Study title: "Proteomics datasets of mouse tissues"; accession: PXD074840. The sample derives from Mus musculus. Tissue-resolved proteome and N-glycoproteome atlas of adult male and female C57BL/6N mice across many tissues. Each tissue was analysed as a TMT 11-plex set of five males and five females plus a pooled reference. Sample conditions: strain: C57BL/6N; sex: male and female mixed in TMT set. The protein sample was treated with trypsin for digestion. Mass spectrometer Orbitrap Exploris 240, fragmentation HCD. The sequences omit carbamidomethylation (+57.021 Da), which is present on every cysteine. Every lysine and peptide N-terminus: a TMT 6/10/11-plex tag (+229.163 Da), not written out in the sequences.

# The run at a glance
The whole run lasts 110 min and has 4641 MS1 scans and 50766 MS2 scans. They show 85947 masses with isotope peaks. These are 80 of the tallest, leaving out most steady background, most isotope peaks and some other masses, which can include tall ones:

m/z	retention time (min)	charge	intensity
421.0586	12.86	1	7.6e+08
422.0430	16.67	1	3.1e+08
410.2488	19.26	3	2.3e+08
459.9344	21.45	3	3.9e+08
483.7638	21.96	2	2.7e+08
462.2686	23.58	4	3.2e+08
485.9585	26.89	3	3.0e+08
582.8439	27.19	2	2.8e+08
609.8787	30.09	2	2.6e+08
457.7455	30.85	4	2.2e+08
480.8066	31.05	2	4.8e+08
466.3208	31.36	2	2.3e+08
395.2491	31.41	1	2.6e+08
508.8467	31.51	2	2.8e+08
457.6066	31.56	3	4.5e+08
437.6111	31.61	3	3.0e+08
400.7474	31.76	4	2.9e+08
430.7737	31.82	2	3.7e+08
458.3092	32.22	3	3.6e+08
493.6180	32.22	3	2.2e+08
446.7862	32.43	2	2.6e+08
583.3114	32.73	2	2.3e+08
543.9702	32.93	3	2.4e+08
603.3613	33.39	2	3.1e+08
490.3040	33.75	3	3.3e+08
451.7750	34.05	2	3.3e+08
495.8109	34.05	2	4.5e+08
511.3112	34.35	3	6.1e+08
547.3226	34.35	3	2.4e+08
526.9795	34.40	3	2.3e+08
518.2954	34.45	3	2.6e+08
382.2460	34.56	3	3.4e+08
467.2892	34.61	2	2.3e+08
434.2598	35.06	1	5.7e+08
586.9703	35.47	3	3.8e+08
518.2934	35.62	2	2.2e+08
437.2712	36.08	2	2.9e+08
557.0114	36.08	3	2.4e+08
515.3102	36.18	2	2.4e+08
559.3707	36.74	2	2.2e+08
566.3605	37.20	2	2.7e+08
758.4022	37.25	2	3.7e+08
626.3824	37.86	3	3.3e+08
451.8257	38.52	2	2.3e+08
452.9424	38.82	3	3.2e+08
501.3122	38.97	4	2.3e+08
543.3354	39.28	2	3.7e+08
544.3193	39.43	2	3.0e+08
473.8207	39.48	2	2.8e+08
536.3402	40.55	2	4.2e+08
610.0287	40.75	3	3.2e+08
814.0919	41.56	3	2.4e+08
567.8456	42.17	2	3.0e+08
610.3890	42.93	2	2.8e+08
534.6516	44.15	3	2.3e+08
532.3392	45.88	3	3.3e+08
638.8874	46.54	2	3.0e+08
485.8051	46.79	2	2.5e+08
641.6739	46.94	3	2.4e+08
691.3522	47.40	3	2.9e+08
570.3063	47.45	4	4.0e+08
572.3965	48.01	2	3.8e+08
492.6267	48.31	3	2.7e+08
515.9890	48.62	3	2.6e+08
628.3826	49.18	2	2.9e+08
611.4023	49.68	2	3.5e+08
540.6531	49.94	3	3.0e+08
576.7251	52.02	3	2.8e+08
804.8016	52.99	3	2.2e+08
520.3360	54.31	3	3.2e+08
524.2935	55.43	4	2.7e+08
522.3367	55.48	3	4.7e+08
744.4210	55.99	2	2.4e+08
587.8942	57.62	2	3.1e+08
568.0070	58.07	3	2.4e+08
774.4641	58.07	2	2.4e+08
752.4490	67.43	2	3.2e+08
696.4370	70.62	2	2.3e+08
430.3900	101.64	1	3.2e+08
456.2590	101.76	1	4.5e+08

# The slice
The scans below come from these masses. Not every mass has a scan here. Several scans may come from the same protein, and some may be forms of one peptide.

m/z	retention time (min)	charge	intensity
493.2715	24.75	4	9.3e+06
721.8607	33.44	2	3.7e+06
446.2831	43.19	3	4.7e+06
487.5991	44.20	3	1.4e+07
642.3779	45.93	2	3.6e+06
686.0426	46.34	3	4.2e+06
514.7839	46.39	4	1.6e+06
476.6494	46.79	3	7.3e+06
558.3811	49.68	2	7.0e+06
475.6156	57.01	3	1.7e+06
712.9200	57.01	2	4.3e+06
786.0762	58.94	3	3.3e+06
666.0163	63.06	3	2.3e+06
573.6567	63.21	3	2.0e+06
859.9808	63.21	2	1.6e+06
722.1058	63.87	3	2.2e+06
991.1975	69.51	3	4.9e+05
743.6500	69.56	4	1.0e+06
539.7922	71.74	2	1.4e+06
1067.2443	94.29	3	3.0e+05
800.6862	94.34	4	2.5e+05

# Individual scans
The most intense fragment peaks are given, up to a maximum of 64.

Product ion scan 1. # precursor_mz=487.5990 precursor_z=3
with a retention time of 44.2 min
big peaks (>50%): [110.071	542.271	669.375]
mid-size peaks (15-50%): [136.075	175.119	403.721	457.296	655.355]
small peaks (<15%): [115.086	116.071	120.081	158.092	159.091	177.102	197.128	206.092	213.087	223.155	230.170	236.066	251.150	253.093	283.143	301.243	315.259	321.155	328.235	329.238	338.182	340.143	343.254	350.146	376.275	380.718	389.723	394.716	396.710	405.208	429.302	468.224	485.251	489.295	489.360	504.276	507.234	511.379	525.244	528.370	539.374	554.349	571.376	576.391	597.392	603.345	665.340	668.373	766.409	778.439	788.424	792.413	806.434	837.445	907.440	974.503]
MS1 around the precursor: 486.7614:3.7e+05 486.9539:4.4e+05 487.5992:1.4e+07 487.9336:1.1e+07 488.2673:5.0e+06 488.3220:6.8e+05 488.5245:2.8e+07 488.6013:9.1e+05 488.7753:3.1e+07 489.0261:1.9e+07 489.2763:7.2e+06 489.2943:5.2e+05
Peptide: INPDHIGFYR (confident, 99%)
Protein: Glutamyl aminopeptidase (Enpep, P16406)
Peaks accounted for: {"110.071": "immonium H", "120.081": "immonium F", "136.075": "immonium Y", "158.092": "y1-NH3", "175.119": "y1", "213.087": "int(PD)", "223.155": "int(HI-CO)", "230.170": "intact tag", "251.150": "int(HI)", "253.093": "int(DH)", "315.259": "a1", "321.155": "y2-NH3", "338.182": "y2", "343.254": "b1", "350.146": "int(PDH)", "394.716": "b5-H2O^2", "396.710": "y6^2", "403.721": "b5^2", "429.302": "a2", "457.296": "b2", "468.224": "y3-NH3", "485.251": "y3", "525.244": "y4-NH3", "542.271": "y4", "554.349": "b3", "655.355": "y5", "669.375": "b4", "778.439": "a5", "788.424": "b5-H2O", "792.413": "y6", "806.434": "b5", "907.440": "y7"}
Another precursor seems to contribute: VPLVAMHHAYVVTER (4+), giving y3 405.208, y4 504.276, b3 539.374, y5 603.345, y6 766.409, y7 837.445, y8 974.503

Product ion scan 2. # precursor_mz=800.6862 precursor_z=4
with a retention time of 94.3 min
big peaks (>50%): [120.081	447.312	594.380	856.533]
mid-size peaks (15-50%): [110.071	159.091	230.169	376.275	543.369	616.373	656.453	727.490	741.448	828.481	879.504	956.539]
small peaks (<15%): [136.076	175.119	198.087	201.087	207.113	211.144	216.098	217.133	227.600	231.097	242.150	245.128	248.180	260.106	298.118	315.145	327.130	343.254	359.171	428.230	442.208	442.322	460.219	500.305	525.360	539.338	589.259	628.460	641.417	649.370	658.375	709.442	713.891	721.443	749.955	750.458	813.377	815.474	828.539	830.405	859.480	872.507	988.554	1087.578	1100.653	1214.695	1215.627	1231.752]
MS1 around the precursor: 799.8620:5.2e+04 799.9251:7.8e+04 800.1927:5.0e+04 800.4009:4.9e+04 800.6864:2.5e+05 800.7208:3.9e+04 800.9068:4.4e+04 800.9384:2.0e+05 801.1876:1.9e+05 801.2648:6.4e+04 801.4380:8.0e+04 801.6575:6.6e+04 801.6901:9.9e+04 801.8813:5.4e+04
Peptide: IVTIAEPFNTELQLWQMQSFFAK (confident, 99%)
Protein: Glutamyl aminopeptidase (Enpep, P16406)
Peaks accounted for: {"120.081": "immonium F", "159.091": "immonium W", "198.087": "int(NT-H2O)", "201.087": "int(AE)", "216.098": "int(NT)", "217.133": "int(PF-CO)", "230.169": "intact tag", "231.097": "int(TE)", "242.150": "int(LQ)", "245.128": "int(PF)", "260.106": "int(QM)", "315.145": "int(WQ)", "343.254": "b1", "359.171": "int(PFN)", "376.275": "y1", "428.230": "int(QLW)", "442.322": "b2", "447.312": "y2", "460.219": "int(PFNT)", "525.360": "b3-H2O", "543.369": "b3", "589.259": "int(PFNTE)", "594.380": "y3", "628.460": "a4", "656.453": "b4", "727.490": "b5", "741.448": "y4", "828.481": "y5", "828.539": "a6", "856.533": "b6", "956.539": "y6", "1087.578": "y7", "1100.653": "b8", "1214.695": "b9", "1215.627": "y8"}

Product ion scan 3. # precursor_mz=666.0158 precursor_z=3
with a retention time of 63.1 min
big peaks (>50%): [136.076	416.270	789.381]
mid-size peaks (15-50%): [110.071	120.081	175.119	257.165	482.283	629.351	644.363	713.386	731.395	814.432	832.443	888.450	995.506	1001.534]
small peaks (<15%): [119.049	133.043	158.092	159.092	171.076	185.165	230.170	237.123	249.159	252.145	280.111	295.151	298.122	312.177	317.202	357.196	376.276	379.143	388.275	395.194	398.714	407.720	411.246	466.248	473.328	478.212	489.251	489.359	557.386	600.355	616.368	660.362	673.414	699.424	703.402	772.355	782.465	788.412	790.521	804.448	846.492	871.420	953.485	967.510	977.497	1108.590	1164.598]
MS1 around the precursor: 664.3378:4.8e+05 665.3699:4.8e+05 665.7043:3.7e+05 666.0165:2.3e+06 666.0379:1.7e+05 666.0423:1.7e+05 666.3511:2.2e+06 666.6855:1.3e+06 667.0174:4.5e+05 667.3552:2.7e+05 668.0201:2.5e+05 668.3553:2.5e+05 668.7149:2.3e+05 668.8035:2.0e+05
Peptide: SVPMSTYLVCFAVHR (confident, 99%)
Protein: Glutamyl aminopeptidase (Enpep, P16406)
Peaks accounted for: {"110.071": "immonium H", "120.081": "immonium F", "133.043": "immonium C(cam)", "136.076": "immonium Y", "158.092": "y1-NH3", "175.119": "y1", "230.170": "intact tag", "295.151": "y2-NH3", "312.177": "y2", "317.202": "b1", "379.143": "int(CFA)", "388.275": "a2", "395.194": "y6^2", "411.246": "y3", "416.270": "b2", "478.212": "int(VCFA)", "482.283": "y4", "616.368": "a4", "629.351": "y5", "644.363": "b4", "703.402": "a5", "713.386": "b5-H2O", "731.395": "b5", "772.355": "y6-NH3", "789.381": "y6", "804.448": "a6", "814.432": "b6-H2O", "832.443": "b6", "871.420": "y7-NH3", "888.450": "y7", "967.510": "a7", "977.497": "b7-H2O", "995.506": "b7", "1001.534": "y8", "1108.590": "b8", "1164.598": "y9"}

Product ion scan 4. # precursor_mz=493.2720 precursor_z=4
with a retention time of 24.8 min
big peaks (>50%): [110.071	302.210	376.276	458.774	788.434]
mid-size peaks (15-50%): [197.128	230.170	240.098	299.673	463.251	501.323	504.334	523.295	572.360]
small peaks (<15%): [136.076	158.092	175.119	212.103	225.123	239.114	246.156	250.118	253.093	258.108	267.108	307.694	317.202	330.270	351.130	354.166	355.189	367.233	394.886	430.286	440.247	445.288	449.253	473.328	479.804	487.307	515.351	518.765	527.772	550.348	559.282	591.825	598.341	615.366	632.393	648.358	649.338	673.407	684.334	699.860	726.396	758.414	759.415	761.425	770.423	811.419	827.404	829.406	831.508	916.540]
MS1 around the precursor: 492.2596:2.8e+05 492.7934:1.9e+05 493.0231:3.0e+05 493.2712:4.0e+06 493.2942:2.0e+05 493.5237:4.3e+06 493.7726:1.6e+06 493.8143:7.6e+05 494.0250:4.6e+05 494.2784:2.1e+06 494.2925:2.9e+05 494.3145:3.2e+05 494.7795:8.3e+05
Peptide: SIAATDHEPTDARK (confident, 99%)
Protein: Glutamyl aminopeptidase (Enpep, P16406)
Peaks accounted for: {"110.071": "immonium H", "230.170": "intact tag", "239.114": "int(HE-CO)", "253.093": "int(DH)", "267.108": "int(HE)", "302.210": "y3^2", "317.202": "b1", "376.276": "y1", "394.886": "y8^3", "430.286": "b2", "458.774": "y6^2", "463.251": "b7^2", "473.328": "a3", "501.323": "b3", "515.351": "y2-NH3", "518.765": "b8-H2O^2", "523.295": "y7^2", "527.772": "b8^2", "572.360": "b4", "591.825": "y8^2", "649.338": "y9^2", "673.407": "b5", "684.334": "b11^2", "699.860": "y10^2", "770.423": "b6-H2O", "788.434": "b6", "916.540": "y6"}

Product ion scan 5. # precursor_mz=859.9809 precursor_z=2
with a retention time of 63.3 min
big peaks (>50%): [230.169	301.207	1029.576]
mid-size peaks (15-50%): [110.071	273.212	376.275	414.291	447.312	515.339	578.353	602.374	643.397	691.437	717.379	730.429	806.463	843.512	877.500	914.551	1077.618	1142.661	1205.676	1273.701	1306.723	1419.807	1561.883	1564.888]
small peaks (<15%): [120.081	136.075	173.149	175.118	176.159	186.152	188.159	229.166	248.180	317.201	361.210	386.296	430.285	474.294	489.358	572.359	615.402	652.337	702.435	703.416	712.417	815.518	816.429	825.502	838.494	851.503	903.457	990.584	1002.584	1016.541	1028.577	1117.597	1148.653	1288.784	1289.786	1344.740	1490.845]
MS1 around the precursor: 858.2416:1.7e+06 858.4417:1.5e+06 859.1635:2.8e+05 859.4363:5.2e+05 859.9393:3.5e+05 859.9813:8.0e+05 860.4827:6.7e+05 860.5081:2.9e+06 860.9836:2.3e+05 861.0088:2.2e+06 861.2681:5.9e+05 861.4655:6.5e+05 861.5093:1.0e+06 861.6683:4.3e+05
Peptide: MLQDWITPEK (probable, 90%)
Protein: Glutamyl aminopeptidase (Enpep, P16406)
Peaks accounted for: {"230.169": "intact tag", "361.210": "b1", "376.275": "y1", "474.294": "b2", "602.374": "y3", "703.416": "y4", "717.379": "b4", "903.457": "b5", "1002.584": "y6", "1016.541": "b6", "1117.597": "b7"}

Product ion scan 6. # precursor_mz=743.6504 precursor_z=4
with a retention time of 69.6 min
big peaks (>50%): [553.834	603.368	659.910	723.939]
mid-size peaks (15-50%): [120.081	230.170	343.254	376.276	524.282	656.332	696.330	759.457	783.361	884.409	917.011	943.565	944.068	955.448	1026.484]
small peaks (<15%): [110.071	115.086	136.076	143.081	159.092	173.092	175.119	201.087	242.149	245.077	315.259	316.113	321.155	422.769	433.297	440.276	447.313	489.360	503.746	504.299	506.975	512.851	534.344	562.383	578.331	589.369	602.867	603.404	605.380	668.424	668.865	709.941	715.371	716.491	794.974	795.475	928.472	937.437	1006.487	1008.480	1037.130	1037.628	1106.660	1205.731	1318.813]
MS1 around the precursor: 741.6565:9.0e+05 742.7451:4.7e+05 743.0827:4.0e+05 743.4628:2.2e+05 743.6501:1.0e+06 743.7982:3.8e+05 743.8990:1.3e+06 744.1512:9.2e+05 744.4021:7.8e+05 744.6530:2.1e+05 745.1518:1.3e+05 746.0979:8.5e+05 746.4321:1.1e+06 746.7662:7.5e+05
Peptide: KQEYVVIQAAEDLAATSGDSVYR (confident, 99%)
Protein: Glutamyl aminopeptidase (Enpep, P16406)
Peaks accounted for: {"115.086": "int(AA-CO)", "136.076": "immonium Y", "143.081": "int(AA)", "173.092": "int(AT)", "175.119": "y1", "201.087": "int(AE)", "230.170": "intact tag", "242.149": "int(IQ)", "245.077": "int(ED)", "316.113": "int(AED)", "321.155": "y2-NH3", "422.769": "b3^2", "504.299": "b4^2", "524.282": "y4", "553.834": "b5^2", "603.368": "b6^2", "659.910": "b7^2", "696.330": "y6", "723.939": "b8^2", "759.457": "b9^2", "783.361": "y7", "794.974": "b10^2", "795.475": "b10^2 isotope", "884.409": "y8", "917.011": "b12^2", "937.437": "y9-H2O", "955.448": "y9", "1008.480": "y10-H2O", "1026.484": "y10", "1106.660": "b5", "1205.731": "b6", "1318.813": "b7"}

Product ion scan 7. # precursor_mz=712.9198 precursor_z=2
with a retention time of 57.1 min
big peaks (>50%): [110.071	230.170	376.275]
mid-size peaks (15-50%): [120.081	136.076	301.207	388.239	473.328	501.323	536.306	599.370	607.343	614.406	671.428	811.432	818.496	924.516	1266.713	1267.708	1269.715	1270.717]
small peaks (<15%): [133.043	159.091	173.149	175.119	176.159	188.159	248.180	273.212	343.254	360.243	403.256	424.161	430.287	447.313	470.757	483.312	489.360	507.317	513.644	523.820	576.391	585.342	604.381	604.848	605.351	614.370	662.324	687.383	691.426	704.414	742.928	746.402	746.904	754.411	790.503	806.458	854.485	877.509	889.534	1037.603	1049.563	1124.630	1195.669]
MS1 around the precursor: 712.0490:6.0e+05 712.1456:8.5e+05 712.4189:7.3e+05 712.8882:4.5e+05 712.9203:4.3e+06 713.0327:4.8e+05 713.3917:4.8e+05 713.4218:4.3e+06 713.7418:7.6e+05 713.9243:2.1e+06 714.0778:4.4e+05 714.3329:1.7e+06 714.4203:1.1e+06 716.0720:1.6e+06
Peptide: ASILGFACK (confident, 99%)
Protein: Glutamyl aminopeptidase (Enpep, P16406)
Peaks accounted for: {"120.081": "immonium F", "133.043": "immonium C(cam)", "230.170": "intact tag", "273.212": "a1", "301.207": "b1", "360.243": "a2", "376.275": "y1", "388.239": "b2", "473.328": "a3", "483.312": "b3-H2O", "501.323": "b3", "536.306": "y2", "607.343": "y3", "614.406": "b4", "671.428": "b5", "754.411": "y4", "790.503": "a6", "811.432": "y5", "818.496": "b6", "889.534": "b7", "924.516": "y6", "1037.603": "y7", "1049.563": "b8", "1124.630": "y8"}

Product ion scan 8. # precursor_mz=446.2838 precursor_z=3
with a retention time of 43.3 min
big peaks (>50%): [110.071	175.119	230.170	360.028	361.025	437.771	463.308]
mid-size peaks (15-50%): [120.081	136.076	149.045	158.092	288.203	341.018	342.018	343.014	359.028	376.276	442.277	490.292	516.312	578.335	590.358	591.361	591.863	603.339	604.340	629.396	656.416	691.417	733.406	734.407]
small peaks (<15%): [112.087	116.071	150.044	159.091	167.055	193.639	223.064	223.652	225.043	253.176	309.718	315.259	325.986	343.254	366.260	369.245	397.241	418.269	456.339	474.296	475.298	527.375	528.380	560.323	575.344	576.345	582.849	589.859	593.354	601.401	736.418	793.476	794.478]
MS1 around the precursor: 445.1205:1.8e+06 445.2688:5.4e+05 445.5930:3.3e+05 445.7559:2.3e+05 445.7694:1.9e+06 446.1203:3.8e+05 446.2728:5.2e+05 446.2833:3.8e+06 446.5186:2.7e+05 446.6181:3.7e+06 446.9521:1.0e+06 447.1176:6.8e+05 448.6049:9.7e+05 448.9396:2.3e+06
Peptide: RFLLDSK (confident, 99%)
Protein: Glutamyl aminopeptidase (Enpep, P16406)
Peaks accounted for: {"112.087": "immonium R-NH3", "120.081": "immonium F", "193.639": "b1^2", "230.170": "intact tag", "376.276": "y1", "437.771": "b5^2", "463.308": "y2", "516.312": "b2-NH3", "560.323": "y3-H2O", "578.335": "y3", "629.396": "b3-NH3", "691.417": "y4"}

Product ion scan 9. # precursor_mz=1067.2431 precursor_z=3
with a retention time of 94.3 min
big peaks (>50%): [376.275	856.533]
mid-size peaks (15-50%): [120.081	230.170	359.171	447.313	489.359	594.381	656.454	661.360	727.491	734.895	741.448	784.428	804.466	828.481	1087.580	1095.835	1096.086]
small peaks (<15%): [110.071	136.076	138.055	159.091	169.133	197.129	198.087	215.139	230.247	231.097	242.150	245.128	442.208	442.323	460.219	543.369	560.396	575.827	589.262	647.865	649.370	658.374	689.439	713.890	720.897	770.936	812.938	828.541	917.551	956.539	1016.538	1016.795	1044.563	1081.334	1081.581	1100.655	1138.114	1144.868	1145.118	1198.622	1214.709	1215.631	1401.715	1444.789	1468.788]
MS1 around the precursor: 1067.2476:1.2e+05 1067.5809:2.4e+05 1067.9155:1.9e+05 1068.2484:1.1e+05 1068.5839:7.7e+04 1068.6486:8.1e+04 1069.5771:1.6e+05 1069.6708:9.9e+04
The same neutral mass as scan 2, in a different charge state and at about the same time. Shared peaks include scan 2's y1, y2, y3, y4, y5, y6, y7 and y8.
Peptide: IVTIAEPFNTELQLWQMQSFFAK (confident, 99%)
Protein: Glutamyl aminopeptidase (Enpep, P16406)
Peaks accounted for: {"120.081": "immonium F", "159.091": "immonium W", "197.129": "int(TI-H2O)", "215.139": "int(TI)", "230.170": "intact tag", "231.097": "int(TE)", "242.150": "int(LQ)", "245.128": "int(PF)", "359.171": "int(PFN)", "376.275": "y1", "442.323": "b2", "447.313": "y2", "460.219": "int(PFNT)", "543.369": "b3", "589.262": "int(PFNTE)", "594.381": "y3", "656.454": "b4", "727.491": "b5", "741.448": "y4", "828.481": "y5", "828.541": "a6", "856.533": "b6", "956.539": "y6", "1087.580": "y7", "1100.655": "b8", "1198.622": "y8-NH3", "1215.631": "y8", "1401.715": "y9", "1444.789": "b11"}

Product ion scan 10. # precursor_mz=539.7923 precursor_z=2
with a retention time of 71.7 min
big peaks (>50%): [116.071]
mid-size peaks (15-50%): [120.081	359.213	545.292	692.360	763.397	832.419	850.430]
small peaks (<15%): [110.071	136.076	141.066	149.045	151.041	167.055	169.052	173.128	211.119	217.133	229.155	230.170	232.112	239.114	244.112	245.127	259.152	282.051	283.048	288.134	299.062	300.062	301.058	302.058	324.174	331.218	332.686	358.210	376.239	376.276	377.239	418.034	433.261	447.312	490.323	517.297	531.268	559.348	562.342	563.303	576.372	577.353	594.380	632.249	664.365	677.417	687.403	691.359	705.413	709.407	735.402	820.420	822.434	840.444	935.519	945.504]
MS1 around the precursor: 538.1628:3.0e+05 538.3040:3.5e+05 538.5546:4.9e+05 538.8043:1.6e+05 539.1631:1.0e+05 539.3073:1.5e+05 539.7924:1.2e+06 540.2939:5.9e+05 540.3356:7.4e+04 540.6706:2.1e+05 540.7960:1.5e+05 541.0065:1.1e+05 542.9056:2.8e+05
Peptide: EWFASLP (confident, 98%)
Protein: Glutamyl aminopeptidase (Enpep, P16406)
Peaks accounted for: {"116.071": "y1", "120.081": "immonium F", "229.155": "y2", "230.170": "intact tag", "331.218": "a1", "359.213": "b1", "517.297": "a2", "545.292": "b2", "664.365": "a3", "692.360": "b3", "735.402": "a4", "763.397": "b4", "822.434": "a5", "832.419": "b5-H2O", "850.430": "b5", "945.504": "b6-H2O"}

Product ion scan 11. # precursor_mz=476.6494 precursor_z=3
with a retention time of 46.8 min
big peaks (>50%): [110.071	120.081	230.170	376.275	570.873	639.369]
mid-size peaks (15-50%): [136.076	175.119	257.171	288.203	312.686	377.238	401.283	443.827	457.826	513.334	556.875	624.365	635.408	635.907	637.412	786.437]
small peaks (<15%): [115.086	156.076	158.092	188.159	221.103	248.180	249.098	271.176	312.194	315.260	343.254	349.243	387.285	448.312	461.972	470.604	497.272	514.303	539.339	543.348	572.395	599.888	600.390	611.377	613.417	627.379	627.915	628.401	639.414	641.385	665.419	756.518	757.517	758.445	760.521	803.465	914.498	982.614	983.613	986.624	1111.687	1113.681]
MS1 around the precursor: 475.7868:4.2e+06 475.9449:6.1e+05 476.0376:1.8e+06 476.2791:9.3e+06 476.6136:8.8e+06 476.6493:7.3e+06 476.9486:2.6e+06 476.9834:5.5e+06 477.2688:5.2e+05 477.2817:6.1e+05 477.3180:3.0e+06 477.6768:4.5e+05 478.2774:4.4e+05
Peptide: ITKLPELR (likely, 70%); else none of these (unlikely, 30%)
Protein: Glutamyl aminopeptidase (Enpep, P16406) (or a close relative), if the peptide is right
Peaks accounted for: {"158.092": "y1-NH3", "175.119": "y1", "230.170": "intact tag", "271.176": "y2-NH3", "288.203": "y2", "315.260": "a1", "343.254": "b1", "401.283": "b3^2", "457.826": "b4^2", "497.272": "y4-NH3", "514.303": "y4", "543.348": "y7^2", "570.873": "b6^2", "572.395": "int(TKL)", "627.379": "y5"}

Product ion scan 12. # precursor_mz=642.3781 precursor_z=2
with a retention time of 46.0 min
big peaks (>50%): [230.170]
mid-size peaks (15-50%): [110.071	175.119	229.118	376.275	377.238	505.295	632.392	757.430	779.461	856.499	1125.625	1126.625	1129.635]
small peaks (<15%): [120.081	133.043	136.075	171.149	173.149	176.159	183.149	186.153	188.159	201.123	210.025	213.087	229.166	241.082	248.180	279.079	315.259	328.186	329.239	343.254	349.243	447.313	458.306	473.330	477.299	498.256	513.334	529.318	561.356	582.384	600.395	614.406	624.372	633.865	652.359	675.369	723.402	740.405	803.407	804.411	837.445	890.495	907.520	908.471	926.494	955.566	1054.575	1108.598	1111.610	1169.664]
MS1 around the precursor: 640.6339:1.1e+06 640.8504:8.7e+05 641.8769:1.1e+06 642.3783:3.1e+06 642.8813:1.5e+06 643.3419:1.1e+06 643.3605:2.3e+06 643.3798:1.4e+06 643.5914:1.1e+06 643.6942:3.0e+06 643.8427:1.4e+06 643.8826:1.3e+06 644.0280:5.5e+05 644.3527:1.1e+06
Peptide: FQFANAK (confident, 99%)
Protein: Glutamyl aminopeptidase (Enpep, P16406)
Peaks accounted for: {"120.081": "immonium F", "230.170": "intact tag", "349.243": "a1", "376.275": "y1", "377.238": "b1", "447.313": "y2", "477.299": "a2", "505.295": "b2", "561.356": "y3", "624.372": "a3", "632.392": "y4", "633.865": "p-NH3^2", "652.359": "b3", "723.402": "b4", "779.461": "y5", "837.445": "b5", "890.495": "y6-NH3", "907.520": "y6"}

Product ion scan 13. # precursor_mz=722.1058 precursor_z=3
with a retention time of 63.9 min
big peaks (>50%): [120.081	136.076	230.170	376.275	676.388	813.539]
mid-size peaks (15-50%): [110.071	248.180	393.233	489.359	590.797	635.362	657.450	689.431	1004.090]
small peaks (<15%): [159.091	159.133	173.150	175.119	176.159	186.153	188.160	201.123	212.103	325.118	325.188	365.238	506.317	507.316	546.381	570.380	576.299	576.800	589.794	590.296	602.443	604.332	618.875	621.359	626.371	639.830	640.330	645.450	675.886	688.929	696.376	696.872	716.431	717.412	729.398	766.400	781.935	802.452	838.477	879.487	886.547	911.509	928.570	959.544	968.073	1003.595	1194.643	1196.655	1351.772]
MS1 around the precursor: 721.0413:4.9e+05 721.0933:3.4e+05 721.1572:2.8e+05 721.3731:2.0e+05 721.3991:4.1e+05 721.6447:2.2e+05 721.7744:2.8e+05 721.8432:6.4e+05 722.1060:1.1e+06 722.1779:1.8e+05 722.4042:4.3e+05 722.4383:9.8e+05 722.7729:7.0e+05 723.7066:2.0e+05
Peptide: YLEMLKDPNIIK (confident, 99%)
Protein: Glutamyl aminopeptidase (Enpep, P16406)
Peaks accounted for: {"136.076": "immonium Y", "212.103": "int(PN)", "230.170": "intact tag", "325.188": "int(PNI)", "365.238": "a1", "376.275": "y1", "393.233": "b1", "489.359": "y2", "506.317": "b2", "602.443": "y3", "618.875": "b6^2", "635.362": "b3", "676.388": "b7^2", "716.431": "p-NH3^3", "717.412": "int(MLKD)", "766.400": "b4", "781.935": "b9^2", "813.539": "y5", "838.477": "b10^2", "879.487": "b5", "886.547": "y11^2", "928.570": "y6", "1351.772": "b7"}

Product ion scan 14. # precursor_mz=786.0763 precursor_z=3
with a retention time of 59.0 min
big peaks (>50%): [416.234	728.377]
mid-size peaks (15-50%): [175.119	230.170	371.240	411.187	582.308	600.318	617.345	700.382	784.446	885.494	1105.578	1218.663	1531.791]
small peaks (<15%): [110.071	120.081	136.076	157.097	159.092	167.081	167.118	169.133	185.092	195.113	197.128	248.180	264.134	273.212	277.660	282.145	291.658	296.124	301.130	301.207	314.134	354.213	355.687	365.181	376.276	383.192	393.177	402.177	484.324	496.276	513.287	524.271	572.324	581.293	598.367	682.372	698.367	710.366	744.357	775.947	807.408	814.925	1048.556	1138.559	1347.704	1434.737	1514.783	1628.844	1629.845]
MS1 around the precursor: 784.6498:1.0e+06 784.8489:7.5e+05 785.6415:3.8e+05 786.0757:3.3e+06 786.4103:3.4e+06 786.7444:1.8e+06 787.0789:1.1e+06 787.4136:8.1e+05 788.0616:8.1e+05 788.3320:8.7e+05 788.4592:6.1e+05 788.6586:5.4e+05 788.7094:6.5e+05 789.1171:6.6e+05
Peptide: ADPSQPPSELGYTWNIPVR (confident, 99%)
Protein: Glutamyl aminopeptidase (Enpep, P16406)
Peaks accounted for: {"136.076": "immonium Y", "157.097": "int(PS-CO)", "159.092": "immonium W", "167.081": "int(PS-H2O)", "167.118": "int(PP-CO)", "169.133": "int(PV-CO)", "175.119": "y1", "185.092": "int(PS)", "195.113": "int(PP)", "197.128": "int(PV)", "230.170": "intact tag", "264.134": "int(PPS-H2O)", "273.212": "a1", "282.145": "int(PPS)", "296.124": "int(PSE-H2O)", "301.130": "int(WN)", "301.207": "b1", "314.134": "int(PSE)", "354.213": "y3-NH3", "371.240": "y3", "402.177": "int(TWN)", "411.187": "int(PPSE)", "416.234": "b2", "484.324": "y4", "513.287": "b3", "524.271": "int(PPSEL)", "572.324": "a4", "581.293": "int(PPSELG)", "582.308": "b4-H2O", "598.367": "y5", "600.318": "b4", "700.382": "a5", "710.366": "b5-H2O", "728.377": "b5", "784.446": "y6", "814.925": "y14^2", "885.494": "y7", "1048.556": "y8", "1105.578": "y9", "1138.559": "b9", "1218.663": "y10", "1347.704": "y11", "1434.737": "y12", "1531.791": "y13", "1628.844": "y14", "1629.845": "y14 isotope"}

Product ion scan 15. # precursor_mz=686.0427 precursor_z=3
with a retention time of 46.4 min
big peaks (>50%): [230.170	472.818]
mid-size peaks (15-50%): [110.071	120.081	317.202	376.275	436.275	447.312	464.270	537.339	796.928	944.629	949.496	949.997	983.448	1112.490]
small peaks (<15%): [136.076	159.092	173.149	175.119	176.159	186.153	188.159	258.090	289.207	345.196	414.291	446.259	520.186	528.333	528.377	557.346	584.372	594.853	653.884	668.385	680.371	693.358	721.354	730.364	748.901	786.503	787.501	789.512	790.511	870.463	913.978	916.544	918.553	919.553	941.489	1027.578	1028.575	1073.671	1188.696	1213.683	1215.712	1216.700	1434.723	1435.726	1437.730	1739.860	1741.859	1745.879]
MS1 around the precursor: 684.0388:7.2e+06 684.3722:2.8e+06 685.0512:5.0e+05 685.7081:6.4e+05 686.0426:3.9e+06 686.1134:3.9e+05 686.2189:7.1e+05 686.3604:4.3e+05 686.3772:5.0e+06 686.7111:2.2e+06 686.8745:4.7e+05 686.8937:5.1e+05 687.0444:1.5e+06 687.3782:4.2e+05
Peptide: SFPCFDEPNKK (confident, 99%)
Protein: Glutamyl aminopeptidase (Enpep, P16406)
Peaks accounted for: {"120.081": "immonium F", "230.170": "intact tag", "258.090": "int(PC)", "289.207": "a1", "317.202": "b1", "376.275": "y1", "436.275": "a2", "446.259": "b2-H2O", "464.270": "b2", "472.818": "y4^2", "520.186": "int(PCFD)", "528.333": "y5-H2O^2", "537.339": "y5^2", "594.853": "y6^2", "668.385": "y7^2", "680.371": "p-NH3^3", "693.358": "a4", "721.354": "b4", "796.928": "y9^2", "870.463": "y10^2", "944.629": "y4", "983.448": "b6", "1073.671": "y5", "1112.490": "b7", "1188.696": "y6"}

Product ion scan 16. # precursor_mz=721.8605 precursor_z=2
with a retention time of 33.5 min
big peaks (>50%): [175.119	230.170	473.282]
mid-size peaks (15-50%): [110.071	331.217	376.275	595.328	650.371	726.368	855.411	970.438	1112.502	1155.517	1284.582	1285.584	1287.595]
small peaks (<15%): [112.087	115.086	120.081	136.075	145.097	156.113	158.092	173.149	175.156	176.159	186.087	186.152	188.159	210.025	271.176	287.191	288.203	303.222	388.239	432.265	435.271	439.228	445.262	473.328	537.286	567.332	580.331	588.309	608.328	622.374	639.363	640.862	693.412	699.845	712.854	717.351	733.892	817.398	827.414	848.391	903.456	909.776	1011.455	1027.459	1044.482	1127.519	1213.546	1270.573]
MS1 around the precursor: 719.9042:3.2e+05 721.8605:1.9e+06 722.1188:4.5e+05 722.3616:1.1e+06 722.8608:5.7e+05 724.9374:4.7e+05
Peptide: TTYMEDGQIR (confident, 99%)
Protein: Glutamyl aminopeptidase (Enpep, P16406)
Peaks accounted for: {"112.087": "immonium R-NH3", "136.075": "immonium Y", "158.092": "y1-NH3", "175.119": "y1", "186.087": "int(GQ)", "230.170": "intact tag", "271.176": "y2-NH3", "288.203": "y2", "303.222": "a1", "331.217": "b1", "432.265": "b2", "473.282": "y4", "567.332": "a3", "588.309": "y5", "595.328": "b3", "712.854": "p-H2O^2", "717.351": "y6", "726.368": "b4", "827.414": "a5", "848.391": "y7", "855.411": "b5", "970.438": "b6", "1011.455": "y8", "1027.459": "b7", "1112.502": "y9", "1127.519": "a8", "1155.517": "b8"}

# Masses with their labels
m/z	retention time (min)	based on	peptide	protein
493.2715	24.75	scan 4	SIAATDHEPTDARK	Enpep
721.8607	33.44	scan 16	TTYMEDGQIR	Enpep
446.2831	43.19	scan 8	RFLLDSK	Enpep
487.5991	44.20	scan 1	INPDHIGFYR	Enpep
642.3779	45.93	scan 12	FQFANAK	Enpep
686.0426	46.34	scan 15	SFPCFDEPNKK	Enpep
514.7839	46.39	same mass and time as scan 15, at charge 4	SFPCFDEPNKK	Enpep
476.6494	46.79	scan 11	ITKLPELR (uncertain)	Enpep (or a close relative), if the peptide is right
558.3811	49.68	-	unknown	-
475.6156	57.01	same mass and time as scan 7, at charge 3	ASILGFACK	Enpep
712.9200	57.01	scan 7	ASILGFACK	Enpep
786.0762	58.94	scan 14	ADPSQPPSELGYTWNIPVR	Enpep
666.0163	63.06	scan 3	SVPMSTYLVCFAVHR	Enpep
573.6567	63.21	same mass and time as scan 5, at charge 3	MLQDWITPEK	Enpep
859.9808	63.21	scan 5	MLQDWITPEK	Enpep
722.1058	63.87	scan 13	YLEMLKDPNIIK	Enpep
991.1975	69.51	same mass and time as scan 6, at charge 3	KQEYVVIQAAEDLAATSGDSVYR	Enpep
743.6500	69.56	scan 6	KQEYVVIQAAEDLAATSGDSVYR	Enpep
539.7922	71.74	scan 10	EWFASLP	Enpep
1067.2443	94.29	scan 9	IVTIAEPFNTELQLWQMQSFFAK	Enpep
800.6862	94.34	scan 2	IVTIAEPFNTELQLWQMQSFFAK	Enpep

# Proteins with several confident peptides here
- Scans 1, 2, 3, 4, 5, 6, 7, 8, 9, 10, 12, 13, 14, 15 and 16: 14 peptides of Glutamyl aminopeptidase (Enpep, P16406). These scans cover residues 157-179, 198-232, 271-285, 480-489, 501-507, 551-576, 610-619, 737-745, 826-837, 883-905 and 939-945 of its 945 residues. Scan 11 may belong here too.